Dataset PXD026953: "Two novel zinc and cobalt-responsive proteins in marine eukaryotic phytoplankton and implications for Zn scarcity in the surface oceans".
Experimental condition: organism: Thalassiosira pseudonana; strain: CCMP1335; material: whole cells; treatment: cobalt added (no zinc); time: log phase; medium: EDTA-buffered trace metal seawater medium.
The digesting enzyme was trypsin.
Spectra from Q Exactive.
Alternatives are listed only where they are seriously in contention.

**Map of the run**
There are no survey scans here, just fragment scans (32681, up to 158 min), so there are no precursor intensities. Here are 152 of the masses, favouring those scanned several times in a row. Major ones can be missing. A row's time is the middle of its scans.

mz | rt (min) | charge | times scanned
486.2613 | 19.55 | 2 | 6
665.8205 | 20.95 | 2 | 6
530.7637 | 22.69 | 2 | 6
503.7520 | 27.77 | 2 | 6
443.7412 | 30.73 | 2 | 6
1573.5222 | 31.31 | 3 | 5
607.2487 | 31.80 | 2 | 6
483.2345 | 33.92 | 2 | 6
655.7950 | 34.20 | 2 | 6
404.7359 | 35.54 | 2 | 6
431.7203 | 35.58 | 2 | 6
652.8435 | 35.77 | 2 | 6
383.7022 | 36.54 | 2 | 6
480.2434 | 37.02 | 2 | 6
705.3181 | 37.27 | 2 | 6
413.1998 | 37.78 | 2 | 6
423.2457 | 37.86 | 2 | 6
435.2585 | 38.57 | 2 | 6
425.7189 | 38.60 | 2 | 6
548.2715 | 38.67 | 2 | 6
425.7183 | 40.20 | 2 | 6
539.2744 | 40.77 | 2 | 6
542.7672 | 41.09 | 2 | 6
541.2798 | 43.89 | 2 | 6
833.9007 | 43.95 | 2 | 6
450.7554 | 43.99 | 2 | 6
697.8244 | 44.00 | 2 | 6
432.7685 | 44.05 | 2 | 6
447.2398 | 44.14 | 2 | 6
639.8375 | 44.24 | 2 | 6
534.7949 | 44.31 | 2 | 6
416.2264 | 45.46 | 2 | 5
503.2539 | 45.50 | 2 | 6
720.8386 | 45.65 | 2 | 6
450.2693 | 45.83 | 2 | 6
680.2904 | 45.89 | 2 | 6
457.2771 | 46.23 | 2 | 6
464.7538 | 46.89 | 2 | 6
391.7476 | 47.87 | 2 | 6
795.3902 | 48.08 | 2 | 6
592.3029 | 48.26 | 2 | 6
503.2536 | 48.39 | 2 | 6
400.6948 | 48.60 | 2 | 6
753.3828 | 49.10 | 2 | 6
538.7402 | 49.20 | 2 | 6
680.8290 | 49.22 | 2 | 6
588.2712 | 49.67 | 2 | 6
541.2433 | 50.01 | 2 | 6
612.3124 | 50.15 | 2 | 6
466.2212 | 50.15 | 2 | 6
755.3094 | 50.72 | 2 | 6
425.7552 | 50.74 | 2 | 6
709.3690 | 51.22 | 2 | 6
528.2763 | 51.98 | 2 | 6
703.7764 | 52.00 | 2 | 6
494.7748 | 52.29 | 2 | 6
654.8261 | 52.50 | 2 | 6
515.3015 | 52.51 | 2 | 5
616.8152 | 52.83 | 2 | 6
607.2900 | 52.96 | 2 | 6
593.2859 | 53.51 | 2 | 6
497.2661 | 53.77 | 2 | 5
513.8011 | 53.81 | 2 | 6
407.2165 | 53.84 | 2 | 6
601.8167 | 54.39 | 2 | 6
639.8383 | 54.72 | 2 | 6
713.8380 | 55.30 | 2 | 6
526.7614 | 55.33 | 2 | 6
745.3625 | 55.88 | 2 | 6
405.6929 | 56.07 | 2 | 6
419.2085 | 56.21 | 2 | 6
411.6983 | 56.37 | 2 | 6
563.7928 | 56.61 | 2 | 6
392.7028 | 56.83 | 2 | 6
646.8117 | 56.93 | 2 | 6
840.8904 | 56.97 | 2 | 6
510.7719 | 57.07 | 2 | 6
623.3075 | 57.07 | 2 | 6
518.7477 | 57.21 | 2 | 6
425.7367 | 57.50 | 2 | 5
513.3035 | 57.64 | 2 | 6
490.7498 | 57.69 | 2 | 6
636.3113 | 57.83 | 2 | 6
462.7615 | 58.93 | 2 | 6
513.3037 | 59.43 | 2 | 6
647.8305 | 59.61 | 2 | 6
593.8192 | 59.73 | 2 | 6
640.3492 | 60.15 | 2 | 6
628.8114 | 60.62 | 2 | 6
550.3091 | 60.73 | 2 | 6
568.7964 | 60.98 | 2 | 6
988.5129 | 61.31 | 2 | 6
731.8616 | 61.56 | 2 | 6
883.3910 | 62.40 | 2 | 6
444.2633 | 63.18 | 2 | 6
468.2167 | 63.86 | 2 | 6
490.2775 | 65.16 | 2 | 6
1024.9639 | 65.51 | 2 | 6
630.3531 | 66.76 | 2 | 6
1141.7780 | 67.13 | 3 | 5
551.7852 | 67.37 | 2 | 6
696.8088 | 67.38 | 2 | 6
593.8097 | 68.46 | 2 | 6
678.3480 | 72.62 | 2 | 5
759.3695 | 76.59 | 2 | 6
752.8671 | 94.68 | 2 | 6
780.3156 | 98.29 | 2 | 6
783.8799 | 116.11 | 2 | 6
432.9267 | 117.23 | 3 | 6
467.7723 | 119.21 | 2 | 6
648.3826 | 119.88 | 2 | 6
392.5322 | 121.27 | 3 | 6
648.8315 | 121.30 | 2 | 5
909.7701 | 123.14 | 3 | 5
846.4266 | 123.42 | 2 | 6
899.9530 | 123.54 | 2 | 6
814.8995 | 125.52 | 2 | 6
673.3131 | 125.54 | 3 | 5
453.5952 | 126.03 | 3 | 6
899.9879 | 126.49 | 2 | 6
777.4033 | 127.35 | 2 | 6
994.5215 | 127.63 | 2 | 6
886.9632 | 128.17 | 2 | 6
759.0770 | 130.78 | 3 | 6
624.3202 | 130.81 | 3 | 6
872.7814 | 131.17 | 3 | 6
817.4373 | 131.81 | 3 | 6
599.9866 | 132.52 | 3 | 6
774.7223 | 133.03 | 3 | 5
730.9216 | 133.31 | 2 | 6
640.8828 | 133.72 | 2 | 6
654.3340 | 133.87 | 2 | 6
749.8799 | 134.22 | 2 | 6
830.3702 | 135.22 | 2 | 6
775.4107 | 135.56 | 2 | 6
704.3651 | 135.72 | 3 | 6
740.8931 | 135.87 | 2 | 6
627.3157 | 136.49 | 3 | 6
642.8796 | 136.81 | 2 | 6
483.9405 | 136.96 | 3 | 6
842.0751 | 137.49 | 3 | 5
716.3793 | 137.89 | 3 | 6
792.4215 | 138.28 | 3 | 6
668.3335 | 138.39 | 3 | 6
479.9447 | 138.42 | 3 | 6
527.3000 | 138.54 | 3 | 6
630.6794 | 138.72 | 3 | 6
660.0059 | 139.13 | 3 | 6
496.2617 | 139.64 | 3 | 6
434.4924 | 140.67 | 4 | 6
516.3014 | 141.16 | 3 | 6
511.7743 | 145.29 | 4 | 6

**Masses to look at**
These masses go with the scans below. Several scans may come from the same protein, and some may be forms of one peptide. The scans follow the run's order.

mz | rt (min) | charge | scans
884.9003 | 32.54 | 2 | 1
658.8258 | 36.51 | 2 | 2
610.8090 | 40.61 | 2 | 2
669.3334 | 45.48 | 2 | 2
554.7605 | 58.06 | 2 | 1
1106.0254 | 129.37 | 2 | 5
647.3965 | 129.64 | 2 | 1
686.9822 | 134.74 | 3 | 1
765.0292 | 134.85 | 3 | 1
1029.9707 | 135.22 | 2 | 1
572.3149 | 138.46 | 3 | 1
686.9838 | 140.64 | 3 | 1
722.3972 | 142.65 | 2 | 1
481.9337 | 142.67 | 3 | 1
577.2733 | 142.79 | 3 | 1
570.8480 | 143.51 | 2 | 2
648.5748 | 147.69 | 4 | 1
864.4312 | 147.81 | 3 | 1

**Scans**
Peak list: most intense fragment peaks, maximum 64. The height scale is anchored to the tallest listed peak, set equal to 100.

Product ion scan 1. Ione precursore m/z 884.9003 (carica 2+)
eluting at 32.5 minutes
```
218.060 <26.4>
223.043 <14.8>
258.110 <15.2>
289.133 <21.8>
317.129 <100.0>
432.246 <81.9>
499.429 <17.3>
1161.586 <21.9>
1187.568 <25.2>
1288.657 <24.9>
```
Rank 1: C(+57.02)GVYTNAGQENAAPSTK at M+1
Match confidence: 0.90
Labelled peaks: b2 (218.06) | int(QE) (258.11) | a3 (289.13) | b3 (317.13) | y4 (432.25) | y12 (1187.57)

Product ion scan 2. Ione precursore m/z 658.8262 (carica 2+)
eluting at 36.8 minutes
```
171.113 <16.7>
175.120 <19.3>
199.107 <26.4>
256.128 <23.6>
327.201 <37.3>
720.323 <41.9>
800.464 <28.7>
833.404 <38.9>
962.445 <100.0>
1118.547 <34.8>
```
Rank 1: TPGVEIDSQSQR
Match confidence: 0.99
Labelled peaks: a2 (171.11) | y1 (175.12) | b2 (199.11) | b3 (256.13) | y6 (720.32) | y7 (833.40) | y8 (962.45) | y10 (1118.55)

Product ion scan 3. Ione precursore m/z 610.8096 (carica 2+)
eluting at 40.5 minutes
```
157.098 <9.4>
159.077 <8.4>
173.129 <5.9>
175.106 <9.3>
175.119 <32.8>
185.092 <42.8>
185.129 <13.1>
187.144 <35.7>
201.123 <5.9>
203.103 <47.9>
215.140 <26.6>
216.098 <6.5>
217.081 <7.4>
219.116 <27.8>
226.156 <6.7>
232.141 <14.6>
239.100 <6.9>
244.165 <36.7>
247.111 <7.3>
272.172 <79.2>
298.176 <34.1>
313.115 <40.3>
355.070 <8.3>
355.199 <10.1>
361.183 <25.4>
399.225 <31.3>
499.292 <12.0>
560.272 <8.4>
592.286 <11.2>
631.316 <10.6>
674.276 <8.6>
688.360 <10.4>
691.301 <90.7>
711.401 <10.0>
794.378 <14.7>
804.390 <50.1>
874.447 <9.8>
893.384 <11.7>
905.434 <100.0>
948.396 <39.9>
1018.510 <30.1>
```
Rank 1: TTITISQDEGR
Match confidence: 0.99
Labelled peaks: int(IS-CO) (173.13) | a2 (175.11) | y1 (175.12) | b2-H2O (185.09) | int(TI-CO) (187.14) | int(IS) (201.12) | b2 (203.10) | int(TI) (215.14) | int(SQ) (216.10) | y2 (232.14) | b3-H2O (298.18) | y3 (361.18) | b4-H2O (399.23) | y6-NH3 (674.28) | y6 (691.30) | y7 (804.39) | y8 (905.43) | y9 (1018.51)

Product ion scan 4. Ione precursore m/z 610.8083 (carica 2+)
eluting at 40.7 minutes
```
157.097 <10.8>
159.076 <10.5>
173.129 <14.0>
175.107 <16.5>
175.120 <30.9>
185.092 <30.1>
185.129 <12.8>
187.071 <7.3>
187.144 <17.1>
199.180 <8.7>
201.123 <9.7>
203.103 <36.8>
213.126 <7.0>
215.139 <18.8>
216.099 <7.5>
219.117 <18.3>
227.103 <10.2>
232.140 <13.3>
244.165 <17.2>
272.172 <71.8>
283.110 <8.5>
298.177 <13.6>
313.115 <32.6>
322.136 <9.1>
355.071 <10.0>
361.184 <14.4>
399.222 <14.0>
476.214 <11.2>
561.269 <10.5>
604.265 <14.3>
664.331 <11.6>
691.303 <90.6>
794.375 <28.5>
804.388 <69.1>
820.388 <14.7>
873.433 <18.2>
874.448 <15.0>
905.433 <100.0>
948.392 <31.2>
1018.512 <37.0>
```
Same precursor as scan 3 and at about the same time. Shared peaks include that scan's b2, y1, y2, y3, y6, y7, y8 and y9.
Rank 1: TTITISQDEGR
Match confidence: 0.99
Labelled peaks: int(EG-CO) (159.08) | int(IS-CO) (173.13) | a2 (175.11) | y1 (175.12) | b2-H2O (185.09) | int(EG) (187.07) | int(TI-CO) (187.14) | int(IS) (201.12) | b2 (203.10) | int(TI) (215.14) | int(SQ) (216.10) | y2 (232.14) | b3-H2O (298.18) | y3 (361.18) | b4-H2O (399.22) | y4 (476.21) | y5 (604.27) | y6 (691.30) | y7 (804.39) | y8 (905.43) | y9 (1018.51)

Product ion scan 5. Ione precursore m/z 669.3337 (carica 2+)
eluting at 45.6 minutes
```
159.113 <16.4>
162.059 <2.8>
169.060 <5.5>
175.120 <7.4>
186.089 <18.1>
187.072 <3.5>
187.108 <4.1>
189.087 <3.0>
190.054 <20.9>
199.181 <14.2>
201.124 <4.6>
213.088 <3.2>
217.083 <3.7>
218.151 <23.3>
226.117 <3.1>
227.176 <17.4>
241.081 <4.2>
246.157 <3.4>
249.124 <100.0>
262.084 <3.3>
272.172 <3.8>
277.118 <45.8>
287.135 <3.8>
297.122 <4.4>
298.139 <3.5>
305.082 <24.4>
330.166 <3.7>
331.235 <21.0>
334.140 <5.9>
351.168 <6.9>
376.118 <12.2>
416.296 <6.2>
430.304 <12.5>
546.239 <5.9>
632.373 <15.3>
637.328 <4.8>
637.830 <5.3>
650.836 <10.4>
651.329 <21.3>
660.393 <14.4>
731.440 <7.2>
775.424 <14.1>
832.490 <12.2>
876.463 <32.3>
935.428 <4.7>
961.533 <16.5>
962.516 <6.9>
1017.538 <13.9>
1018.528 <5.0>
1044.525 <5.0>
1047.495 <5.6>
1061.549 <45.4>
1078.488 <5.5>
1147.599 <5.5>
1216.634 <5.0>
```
Rank 1: FEGQTDTEVIAK
Match confidence: 0.99
Labelled peaks: int(EG-H2O) (169.06) | int(GQ) (186.09) | int(EG) (187.07) | int(TD-CO) (189.09) | y2-NH3 (201.12) | int(TD) (217.08) | y2 (218.15) | a2 (249.12) | b2 (277.12) | int(GQT) (287.14) | int(TEV) (330.17) | y3 (331.24) | b3 (334.14) | y4 (430.30) | y6 (660.39) | y7 (775.42) | y8 (876.46) | y10-NH3 (1044.53) | y10 (1061.55)

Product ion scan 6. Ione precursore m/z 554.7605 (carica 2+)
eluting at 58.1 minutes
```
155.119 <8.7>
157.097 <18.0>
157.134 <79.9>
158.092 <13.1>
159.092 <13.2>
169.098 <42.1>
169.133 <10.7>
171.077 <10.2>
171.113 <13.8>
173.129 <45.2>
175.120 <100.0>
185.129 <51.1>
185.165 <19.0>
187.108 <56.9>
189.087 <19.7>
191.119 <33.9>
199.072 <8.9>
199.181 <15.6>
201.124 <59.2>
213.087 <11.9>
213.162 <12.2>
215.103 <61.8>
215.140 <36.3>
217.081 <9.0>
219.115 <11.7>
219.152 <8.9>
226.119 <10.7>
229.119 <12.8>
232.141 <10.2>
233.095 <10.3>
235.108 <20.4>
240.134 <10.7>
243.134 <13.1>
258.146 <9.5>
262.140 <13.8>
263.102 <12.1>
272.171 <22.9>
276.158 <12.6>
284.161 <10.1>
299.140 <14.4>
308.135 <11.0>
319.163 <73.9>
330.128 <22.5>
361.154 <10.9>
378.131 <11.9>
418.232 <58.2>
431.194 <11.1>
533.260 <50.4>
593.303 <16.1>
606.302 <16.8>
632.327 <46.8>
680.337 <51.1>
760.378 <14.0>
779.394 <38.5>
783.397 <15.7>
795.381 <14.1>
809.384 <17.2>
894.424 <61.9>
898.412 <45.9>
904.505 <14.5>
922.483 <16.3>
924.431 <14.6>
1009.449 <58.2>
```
Rank 1: VDDFVDVGDK
Match confidence: 0.99
Labelled peaks: a2 (187.11) | b2 (215.10) | y2 (262.14) | y3 (319.16) | b3 (330.13) | int(DDF) (378.13) | y4 (418.23) | y5 (533.26) | y6 (632.33) | y7 (779.39) | y8 (894.42) | y9 (1009.45)

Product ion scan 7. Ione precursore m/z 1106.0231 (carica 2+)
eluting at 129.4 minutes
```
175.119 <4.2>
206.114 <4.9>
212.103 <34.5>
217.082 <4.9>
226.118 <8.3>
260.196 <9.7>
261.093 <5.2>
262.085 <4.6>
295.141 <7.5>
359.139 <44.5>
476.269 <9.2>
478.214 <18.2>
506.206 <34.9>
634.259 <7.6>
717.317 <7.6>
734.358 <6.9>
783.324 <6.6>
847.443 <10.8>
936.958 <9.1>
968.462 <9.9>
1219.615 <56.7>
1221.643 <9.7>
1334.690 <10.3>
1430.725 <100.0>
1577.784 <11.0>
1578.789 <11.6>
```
Rank 1: GAFPNM(+15.99)FPNPQFLEESEIK
Match confidence: 0.90
Labelled peaks: int(PN) (212.10) | int(ES) (217.08) | int(PQ) (226.12) | y2 (260.20) | int(NM(+15.99)) (262.09) | int(PNM(+15.99)) (359.14) | y4 (476.27) | int(FPNM(+15.99)) (506.21) | b6 (634.26) | y6-NH3 (717.32) | y6 (734.36) | y7 (847.44) | y16²⁺ (968.46) | y10 (1219.62) | y12 (1430.73) | y13 (1577.78) | y13 13C (1578.79)

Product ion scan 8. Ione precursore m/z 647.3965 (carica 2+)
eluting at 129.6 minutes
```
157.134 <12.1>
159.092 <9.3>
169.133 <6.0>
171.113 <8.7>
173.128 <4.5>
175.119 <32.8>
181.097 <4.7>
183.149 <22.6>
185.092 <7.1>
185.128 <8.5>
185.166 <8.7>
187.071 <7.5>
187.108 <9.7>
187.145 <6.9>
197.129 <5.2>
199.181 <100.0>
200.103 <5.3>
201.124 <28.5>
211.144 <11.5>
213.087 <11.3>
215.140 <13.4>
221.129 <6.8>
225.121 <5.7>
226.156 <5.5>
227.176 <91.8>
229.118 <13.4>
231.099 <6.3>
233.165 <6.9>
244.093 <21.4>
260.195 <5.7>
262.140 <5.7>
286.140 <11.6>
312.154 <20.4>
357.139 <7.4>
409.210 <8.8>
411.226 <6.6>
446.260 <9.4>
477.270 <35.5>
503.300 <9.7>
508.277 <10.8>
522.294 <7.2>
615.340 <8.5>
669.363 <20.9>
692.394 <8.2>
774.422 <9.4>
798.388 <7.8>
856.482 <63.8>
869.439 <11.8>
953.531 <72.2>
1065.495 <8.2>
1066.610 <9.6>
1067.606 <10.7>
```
Rank 1: LILPPDVVLADK at M+1
Match confidence: 0.80
Labelled peaks: int(LA-CO) (157.13) | int(LP-CO) (183.15) | int(PD-CO) (185.09) | int(LA) (185.13) | int(AD) (187.07) | a2 (199.18) | int(LP) (211.14) | int(PD) (213.09) | b2 (227.18) | y2 (262.14) | int(PDV) (312.15) | int(PPDV) (409.21) | int(PDVV) (411.23) | y4 (446.26) | y9²⁺ (477.27) | int(PPDVV) (508.28) | y8 (856.48) | y9 (953.53) | y10 (1066.61) | y10 13C (1067.61)

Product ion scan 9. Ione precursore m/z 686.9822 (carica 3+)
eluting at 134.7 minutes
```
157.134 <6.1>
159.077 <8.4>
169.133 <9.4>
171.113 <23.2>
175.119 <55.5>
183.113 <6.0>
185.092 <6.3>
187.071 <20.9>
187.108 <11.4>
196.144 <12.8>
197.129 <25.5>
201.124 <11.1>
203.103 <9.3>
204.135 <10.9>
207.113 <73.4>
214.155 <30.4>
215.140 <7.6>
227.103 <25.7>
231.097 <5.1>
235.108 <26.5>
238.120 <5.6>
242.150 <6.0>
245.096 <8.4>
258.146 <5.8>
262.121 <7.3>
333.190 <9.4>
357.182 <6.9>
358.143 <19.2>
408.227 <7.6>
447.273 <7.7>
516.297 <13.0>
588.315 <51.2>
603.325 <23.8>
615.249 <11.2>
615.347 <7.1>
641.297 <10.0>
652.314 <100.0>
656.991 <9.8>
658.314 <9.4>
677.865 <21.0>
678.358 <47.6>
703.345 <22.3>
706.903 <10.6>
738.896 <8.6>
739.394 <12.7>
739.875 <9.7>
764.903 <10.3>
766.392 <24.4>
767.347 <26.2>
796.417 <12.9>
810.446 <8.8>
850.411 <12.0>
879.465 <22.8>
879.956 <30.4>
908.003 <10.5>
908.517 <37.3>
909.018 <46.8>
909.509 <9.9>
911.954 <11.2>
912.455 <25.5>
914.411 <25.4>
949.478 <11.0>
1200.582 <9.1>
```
Rank 1: VAFNPEMAGEVFDPM(+15.99)GFGK
Match confidence: 0.90
Labelled peaks: b2 (171.11) | y2-NH3 (187.11) | y2 (204.14) | y4 (408.23) | y6-CH4SO (588.32) | b6-NH3 (641.30) | y6 (652.31) | b6 (658.31) | y7-CH4SO (703.35) | y7 (767.35) | y8-CH4SO (850.41) | y8 (914.41) | y9-CH4SO (949.48)

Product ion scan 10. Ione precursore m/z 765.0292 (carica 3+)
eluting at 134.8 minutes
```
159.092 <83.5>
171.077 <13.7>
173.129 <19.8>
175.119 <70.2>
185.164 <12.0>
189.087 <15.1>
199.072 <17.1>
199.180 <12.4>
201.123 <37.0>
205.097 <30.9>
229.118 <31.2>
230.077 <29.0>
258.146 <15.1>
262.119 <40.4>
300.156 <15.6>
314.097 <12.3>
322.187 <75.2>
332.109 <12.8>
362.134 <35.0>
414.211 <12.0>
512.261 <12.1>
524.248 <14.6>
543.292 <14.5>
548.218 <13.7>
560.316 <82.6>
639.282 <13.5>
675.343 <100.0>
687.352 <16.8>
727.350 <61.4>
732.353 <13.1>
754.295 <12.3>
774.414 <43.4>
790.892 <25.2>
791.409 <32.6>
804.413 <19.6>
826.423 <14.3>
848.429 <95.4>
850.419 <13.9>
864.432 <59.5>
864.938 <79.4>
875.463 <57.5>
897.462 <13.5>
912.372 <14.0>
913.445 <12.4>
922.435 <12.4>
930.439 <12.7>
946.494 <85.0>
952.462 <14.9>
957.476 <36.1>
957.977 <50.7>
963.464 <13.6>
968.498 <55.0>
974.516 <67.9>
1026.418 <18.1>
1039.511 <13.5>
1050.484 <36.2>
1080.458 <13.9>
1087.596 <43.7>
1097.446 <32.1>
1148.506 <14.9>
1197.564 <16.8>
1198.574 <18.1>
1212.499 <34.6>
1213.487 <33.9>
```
Rank 1: HAGVFTNVAALDANSADDSDFR
Match confidence: 0.90
Labelled peaks: y1 (175.12) | int(ALD) (300.16) | y2 (322.19) | b5 (512.26) | y4 (524.25) | y5 (639.28) | b7 (727.35) | y6 (754.30) | b8 (826.42) | b9 (897.46) | y8 (912.37) | b10 (968.50) | y9 (1026.42) | y10 (1097.45) | y11 (1212.50)

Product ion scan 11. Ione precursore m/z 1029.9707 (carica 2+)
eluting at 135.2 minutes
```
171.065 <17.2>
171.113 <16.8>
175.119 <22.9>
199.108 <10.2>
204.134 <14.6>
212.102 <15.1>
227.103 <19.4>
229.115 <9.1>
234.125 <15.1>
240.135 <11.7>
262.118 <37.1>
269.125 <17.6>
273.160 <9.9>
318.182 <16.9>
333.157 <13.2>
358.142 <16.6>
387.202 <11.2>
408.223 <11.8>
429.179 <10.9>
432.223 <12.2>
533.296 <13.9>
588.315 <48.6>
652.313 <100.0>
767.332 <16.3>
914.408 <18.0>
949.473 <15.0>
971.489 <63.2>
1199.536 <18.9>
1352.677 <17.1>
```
Same neutral mass as scan 9, in a different charge state and at about the same time. Recurring here: that scan's b2, y2, y4, y6, y7 and y8.
Rank 1: VAFNPEMAGEVFDPM(+15.99)GFGK
Match confidence: 0.99
Labelled peaks: b2 (171.11) | y2 (204.13) | int(GFG) (262.12) | b3 (318.18) | int(AFN) (333.16) | int(PEM) (358.14) | y4 (408.22) | int(PEMA) (429.18) | b4 (432.22) | y6-CH4SO (588.32) | y6 (652.31) | y7 (767.33) | y8 (914.41) | y9-CH4SO (949.47) | y11 (1199.54)

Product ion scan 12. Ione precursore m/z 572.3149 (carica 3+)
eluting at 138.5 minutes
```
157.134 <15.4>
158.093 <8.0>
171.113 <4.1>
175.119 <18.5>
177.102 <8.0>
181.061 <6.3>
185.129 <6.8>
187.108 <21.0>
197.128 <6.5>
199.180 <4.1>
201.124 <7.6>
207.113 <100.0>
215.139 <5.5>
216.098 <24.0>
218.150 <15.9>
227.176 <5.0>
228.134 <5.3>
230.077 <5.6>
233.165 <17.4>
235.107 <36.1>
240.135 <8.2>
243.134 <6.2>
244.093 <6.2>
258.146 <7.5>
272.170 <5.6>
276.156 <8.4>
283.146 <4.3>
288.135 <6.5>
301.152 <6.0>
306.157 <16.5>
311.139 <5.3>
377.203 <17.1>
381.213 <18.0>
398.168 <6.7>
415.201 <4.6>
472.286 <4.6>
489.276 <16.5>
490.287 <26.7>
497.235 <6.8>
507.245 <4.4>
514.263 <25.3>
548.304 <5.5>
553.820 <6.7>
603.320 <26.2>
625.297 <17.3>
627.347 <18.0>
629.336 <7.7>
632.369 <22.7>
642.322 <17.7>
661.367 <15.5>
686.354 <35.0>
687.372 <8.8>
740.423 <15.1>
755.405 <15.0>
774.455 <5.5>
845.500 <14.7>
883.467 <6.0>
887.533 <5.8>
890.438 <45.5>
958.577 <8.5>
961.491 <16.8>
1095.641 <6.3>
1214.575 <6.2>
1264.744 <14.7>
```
Rank 1: no reliable match
Part of the spectrum fits: YASQPAHIELILTEK/3 at m/z 571.65, with b2 (235.11) | y2 (276.16) | y3 (377.20) | y4 (490.29) | y7 (845.50) | y8 (958.58) | y9 (1095.64)

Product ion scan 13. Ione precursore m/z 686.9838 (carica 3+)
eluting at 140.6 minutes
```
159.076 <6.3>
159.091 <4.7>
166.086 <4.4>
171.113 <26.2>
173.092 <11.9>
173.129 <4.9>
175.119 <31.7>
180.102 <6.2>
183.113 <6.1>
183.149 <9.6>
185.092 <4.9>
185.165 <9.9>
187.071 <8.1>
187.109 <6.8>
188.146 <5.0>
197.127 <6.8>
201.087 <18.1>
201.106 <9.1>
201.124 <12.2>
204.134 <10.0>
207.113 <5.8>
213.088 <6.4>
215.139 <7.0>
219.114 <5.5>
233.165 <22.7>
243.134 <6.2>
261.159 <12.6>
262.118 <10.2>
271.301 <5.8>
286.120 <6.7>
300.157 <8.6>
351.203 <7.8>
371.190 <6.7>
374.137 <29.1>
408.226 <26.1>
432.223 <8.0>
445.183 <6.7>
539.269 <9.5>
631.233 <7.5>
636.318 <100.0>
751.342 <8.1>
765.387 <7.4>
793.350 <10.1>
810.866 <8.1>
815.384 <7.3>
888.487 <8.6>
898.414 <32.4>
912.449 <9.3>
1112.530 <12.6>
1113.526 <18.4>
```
The same neutral mass as scan 11, at another charge, but 5 min later. A modification may sit on another residue here, which would move the fragments between the two sites. The peaks in common include scan 11's b2, b4, y2 and y4.
Rank 1: VAFNPEM(+15.99)AGEVFDPMGFGK
Match confidence: 0.99
Labelled peaks: b2 (171.11) | y2-NH3 (187.11) | y2 (204.13) | int(GFG) (262.12) | int(PMG) (286.12) | y3 (351.20) | int(PEM(+15.99)) (374.14) | y4 (408.23) | b4 (432.22) | y5 (539.27) | y6 (636.32) | y7 (751.34) | y8 (898.41)

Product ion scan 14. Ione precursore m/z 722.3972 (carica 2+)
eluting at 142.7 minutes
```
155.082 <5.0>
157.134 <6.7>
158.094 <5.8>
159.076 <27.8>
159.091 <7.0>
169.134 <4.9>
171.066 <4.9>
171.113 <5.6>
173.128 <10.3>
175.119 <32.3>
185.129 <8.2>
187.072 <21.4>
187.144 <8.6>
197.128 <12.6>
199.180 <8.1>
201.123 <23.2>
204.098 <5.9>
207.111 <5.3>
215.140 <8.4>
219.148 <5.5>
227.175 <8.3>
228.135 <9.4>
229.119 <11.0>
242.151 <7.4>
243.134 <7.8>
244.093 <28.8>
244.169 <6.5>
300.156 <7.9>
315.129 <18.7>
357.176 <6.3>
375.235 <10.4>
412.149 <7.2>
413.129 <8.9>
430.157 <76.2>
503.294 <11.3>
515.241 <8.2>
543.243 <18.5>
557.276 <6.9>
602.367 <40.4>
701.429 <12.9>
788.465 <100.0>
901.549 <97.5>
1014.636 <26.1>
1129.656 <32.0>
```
Rank 1: DAQDILSVVQSLR
Match confidence: 0.99
Labelled peaks: y1-NH3 (158.09) | a2 (159.08) | int(LS-CO) (173.13) | y1 (175.12) | b2 (187.07) | int(IL-CO) (199.18) | int(LS) (201.12) | int(IL) (227.18) | int(VQ) (228.14) | int(DI) (229.12) | int(QD) (244.09) | b3 (315.13) | int(QDI) (357.18) | y3 (375.24) | b4-H2O (412.15) | b4-NH3 (413.13) | b4 (430.16) | y4 (503.29) | b5 (543.24) | y5 (602.37) | y6 (701.43) | y7 (788.47) | y8 (901.55) | y9 (1014.64) | y10 (1129.66)

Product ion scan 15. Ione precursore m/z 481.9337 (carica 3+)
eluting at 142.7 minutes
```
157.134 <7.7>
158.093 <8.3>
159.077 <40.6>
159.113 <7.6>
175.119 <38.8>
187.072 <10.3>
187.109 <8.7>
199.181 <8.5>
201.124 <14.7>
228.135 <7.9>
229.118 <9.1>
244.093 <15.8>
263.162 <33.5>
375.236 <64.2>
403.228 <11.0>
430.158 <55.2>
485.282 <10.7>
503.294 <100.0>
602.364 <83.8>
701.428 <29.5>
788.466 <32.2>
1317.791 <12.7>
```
The same neutral mass as scan 14, in a different charge state and at about the same time. Shared peaks include scan 14's b2, b4, y1, y3, y4, y5, y6 and y7.
Rank 1: DAQDILSVVQSLR
Match confidence: 0.99
Labelled peaks: y1-NH3 (158.09) | a2 (159.08) | int(SV-CO) (159.11) | y1 (175.12) | b2 (187.07) | int(SV) (187.11) | int(LS) (201.12) | int(VQ) (228.14) | int(DI) (229.12) | int(QD) (244.09) | y3 (375.24) | b4 (430.16) | y4-H2O (485.28) | y4 (503.29) | y5 (602.36) | y6 (701.43) | y7 (788.47)

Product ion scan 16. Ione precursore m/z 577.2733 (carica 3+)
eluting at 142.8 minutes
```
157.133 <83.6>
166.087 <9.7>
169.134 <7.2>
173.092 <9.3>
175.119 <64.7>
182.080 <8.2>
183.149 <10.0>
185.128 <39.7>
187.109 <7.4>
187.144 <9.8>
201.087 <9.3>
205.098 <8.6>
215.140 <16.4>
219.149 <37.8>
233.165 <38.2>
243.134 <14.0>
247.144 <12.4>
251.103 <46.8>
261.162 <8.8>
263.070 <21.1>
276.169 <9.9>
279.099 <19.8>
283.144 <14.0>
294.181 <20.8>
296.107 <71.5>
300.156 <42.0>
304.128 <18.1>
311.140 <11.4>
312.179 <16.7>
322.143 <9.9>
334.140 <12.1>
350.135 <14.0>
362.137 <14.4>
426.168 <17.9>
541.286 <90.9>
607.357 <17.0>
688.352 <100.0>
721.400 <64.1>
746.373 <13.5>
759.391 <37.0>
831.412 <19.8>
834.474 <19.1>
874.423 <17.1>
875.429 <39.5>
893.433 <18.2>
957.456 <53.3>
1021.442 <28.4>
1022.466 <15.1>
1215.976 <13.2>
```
Rank 1: LADYFVM(+15.99)DAFGTAHR
Match confidence: 0.99
Labelled peaks: a2 (157.13) | y1 (175.12) | b2 (185.13) | b3 (300.16) | y2 (312.18) | int(DAF) (334.14) | int(ADY) (350.14) | int(VM(+15.99)D) (362.14) | int(DYF) (426.17) | y5 (541.29) | y6 (688.35) | y7 (759.39) | y8 (874.42) | y9-CH4SO (957.46) | y9 (1021.44)

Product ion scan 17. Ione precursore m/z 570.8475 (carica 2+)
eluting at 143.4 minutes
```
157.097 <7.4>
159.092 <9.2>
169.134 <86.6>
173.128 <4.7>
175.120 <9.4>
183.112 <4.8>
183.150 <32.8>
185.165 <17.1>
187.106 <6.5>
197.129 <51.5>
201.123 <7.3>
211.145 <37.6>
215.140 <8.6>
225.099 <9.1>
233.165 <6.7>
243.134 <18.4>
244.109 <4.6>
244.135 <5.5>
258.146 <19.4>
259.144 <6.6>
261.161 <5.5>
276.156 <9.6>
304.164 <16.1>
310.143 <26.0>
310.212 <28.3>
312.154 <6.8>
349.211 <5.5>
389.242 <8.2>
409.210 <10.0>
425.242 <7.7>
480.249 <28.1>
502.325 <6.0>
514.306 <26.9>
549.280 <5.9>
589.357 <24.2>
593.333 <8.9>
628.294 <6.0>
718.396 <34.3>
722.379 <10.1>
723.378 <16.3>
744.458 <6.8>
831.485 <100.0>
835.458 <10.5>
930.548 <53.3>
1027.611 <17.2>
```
Rank 1: LPVIESLLEK
Match confidence: 0.65
Could also be: IPVIESLIEK (0.30)
The sequence fits with Ile and with Leu.
Labelled peaks (first sequence): int(PV-CO) (169.13) | int(SL-CO) (173.13) | int(SL-H2O) (183.11) | a2 (183.15) | int(PV) (197.13) | int(SL) (201.12) | b2 (211.15) | int(IE-CO) (215.14) | int(IE) (243.13) | y2-H2O (258.15) | y2 (276.16) | b3 (310.21) | y3 (389.24) | y4 (502.33) | y9²⁺ (514.31) | y5 (589.36) | y6 (718.40) | y7 (831.49) | y8 (930.55) | y9 (1027.61)

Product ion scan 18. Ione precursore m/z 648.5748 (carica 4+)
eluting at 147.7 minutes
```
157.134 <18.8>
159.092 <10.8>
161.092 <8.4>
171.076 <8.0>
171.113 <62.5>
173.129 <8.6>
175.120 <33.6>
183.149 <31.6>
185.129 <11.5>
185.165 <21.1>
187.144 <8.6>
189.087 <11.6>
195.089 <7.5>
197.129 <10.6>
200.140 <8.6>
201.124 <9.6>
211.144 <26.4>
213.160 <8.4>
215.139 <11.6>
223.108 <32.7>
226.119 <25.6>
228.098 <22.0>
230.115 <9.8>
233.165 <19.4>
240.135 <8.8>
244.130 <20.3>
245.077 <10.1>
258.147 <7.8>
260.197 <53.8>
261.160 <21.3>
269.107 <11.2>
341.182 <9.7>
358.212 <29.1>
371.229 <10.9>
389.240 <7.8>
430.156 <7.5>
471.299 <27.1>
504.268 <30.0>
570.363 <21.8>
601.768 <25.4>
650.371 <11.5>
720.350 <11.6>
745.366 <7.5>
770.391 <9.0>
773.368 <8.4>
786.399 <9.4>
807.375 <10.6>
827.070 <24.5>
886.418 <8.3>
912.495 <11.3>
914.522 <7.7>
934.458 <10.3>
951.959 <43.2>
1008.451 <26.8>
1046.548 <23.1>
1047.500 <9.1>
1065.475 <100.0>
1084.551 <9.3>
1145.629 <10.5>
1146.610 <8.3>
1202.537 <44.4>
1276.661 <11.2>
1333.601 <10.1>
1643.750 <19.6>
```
Rank 1: LGSTSDKPIFLVMHGGSGSTDDEIK
Match confidence: 0.99
Labelled peaks: int(ST-CO) (161.09) | int(ST-H2O) (171.08) | b2 (171.11) | int(PI-CO) (183.15) | int(LV-CO) (185.17) | int(ST) (189.09) | int(HG) (195.09) | int(PI) (211.14) | int(LV) (213.16) | int(IF-CO) (233.17) | b3-H2O (240.14) | int(DK) (244.13) | int(DE) (245.08) | b3 (258.15) | y2 (260.20) | int(IF) (261.16) | int(MH) (269.11) | b4-H2O (341.18) | int(PIF) (358.21) | y3-H2O (371.23) | y3 (389.24) | int(PIFL) (471.30) | y4 (504.27) | int(PIFLV) (570.36) | y12²⁺ (601.77) | y6 (720.35) | y15²⁺ (773.37) | b8 (786.40) | y7 (807.38) | y18²⁺ (951.96) | y10 (1008.45) | b10 (1046.55) | y11 (1065.48) | y12 (1202.54)

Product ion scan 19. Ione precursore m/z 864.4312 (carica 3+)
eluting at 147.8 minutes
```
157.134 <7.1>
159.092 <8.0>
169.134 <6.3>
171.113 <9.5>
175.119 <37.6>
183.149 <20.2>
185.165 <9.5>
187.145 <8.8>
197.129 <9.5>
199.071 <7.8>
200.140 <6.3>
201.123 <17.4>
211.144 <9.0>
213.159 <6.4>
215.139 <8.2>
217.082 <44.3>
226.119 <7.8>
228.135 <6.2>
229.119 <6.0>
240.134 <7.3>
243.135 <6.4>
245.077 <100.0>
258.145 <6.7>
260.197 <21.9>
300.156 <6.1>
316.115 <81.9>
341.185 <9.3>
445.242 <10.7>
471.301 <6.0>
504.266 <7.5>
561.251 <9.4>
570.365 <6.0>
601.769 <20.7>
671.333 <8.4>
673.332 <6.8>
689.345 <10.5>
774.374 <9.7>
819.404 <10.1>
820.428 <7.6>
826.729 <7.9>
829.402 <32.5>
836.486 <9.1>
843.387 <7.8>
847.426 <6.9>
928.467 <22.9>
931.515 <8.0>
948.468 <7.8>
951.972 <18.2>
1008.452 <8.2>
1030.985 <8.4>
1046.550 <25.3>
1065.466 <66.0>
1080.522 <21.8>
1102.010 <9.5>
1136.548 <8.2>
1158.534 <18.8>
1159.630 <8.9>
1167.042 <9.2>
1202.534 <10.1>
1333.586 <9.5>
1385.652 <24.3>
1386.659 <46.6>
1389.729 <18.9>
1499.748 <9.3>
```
Same neutral mass as scan 18, at another charge and at about the same time. Shared peaks include that scan's b10, y2, y4, y10, y11, y12, y12²⁺ and y18²⁺.
Rank 1: LGSTSDKPIFLVMHGGSGSTDDEIK
Match confidence: 0.99
Labelled peaks: b2 (171.11) | b3-H2O (240.13) | b3 (258.15) | y2 (260.20) | b4-H2O (341.19) | y4 (504.27) | b6 (561.25) | int(PIFLV) (570.37) | y12²⁺ (601.77) | b7-H2O (671.33) | b7 (689.35) | y24³⁺ (826.73) | y18²⁺ (951.97) | y10 (1008.45) | b10 (1046.55) | y11 (1065.47) | b22²⁺ (1102.01) | b11 (1159.63) | y12 (1202.53) | y13 (1333.59) | b13 (1389.73)

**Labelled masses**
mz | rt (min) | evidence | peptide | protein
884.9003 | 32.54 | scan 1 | C(+57.02)GVYTNAGQENAAPSTK at M+1 | Glutamine--fructose-6-phosphate aminotransferase [isomerizing] (B8CDW8)
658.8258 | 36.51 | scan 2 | TPGVEIDSQSQR | GOLD domain-containing protein (B8BWE4)
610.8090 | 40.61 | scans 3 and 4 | TTITISQDEGR | GOLD domain-containing protein (B8BWE4)
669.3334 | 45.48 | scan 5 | FEGQTDTEVIAK | Glutamine--fructose-6-phosphate aminotransferase [isomerizing] (B8CDW8)
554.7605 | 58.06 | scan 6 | VDDFVDVGDK | Gamma carbonic anhydrase family protein (B8BQV4)
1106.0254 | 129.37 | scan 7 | GAFPNM(+15.99)FPNPQFLEESEIK | Lhcr10
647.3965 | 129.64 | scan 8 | LILPPDVVLADK at M+1 (uncertain) | PGK1, if the peptide is right
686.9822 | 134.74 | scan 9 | VAFNPEMAGEVFDPM(+15.99)GFGK | Lhcr10
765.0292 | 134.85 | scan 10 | HAGVFTNVAALDANSADDSDFR | Glutamine--fructose-6-phosphate aminotransferase [isomerizing] (B8CDW8)
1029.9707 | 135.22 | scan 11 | VAFNPEMAGEVFDPM(+15.99)GFGK | Lhcr10
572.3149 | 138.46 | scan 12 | unknown | -
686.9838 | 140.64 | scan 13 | VAFNPEM(+15.99)AGEVFDPMGFGK | Lhcr10
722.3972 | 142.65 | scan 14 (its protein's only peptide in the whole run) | DAQDILSVVQSLR | Bifunctional aspartokinase/homoserine dehydrogenase (B5YNN0) (rests on one peptide)
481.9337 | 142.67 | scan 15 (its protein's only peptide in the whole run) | DAQDILSVVQSLR | Bifunctional aspartokinase/homoserine dehydrogenase (B5YNN0) (rests on one peptide)
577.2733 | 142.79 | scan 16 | LADYFVM(+15.99)DAFGTAHR | PGK1
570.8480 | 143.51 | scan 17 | LPVIESLLEK (I or L uncertain) | PGK1
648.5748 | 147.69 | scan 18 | LGSTSDKPIFLVMHGGSGSTDDEIK | fructose-bisphosphate aldolase (B8C631)
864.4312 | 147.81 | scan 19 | LGSTSDKPIFLVMHGGSGSTDDEIK | fructose-bisphosphate aldolase (B8C631)

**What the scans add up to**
- Scans 1, 5 and 10: 3 peptides of Glutamine--fructose-6-phosphate aminotransferase [isomerizing] (GFA_2, B8CDW8, Thalassiosira pseudonana). These scans cover residues 211-222, 404-425 and 478-494 of its 705 residues.
- Scans 2, 3 and 4: 2 peptides of GOLD domain-containing protein (THAPSDRAFT_40097, B8BWE4, Thalassiosira pseudonana). These scans cover residues 77-87 and 172-183 of its 263 residues.
- Scans 7, 9, 11 and 13: 2 peptides of Fucoxanthin chlorophyll a/c light-harvesting protein (Lhcr10, B8C2Y4, Thalassiosira pseudonana). These scans cover residues 44-62 and 68-86 of its 220 residues.
- Scans 16 and 17: 2 peptides of Phosphoglycerate kinase (PGK1, B8BXW2, Thalassiosira pseudonana). These scans cover residues 126-140 and 192-201 of its 386 residues. Scan 8 may belong here too.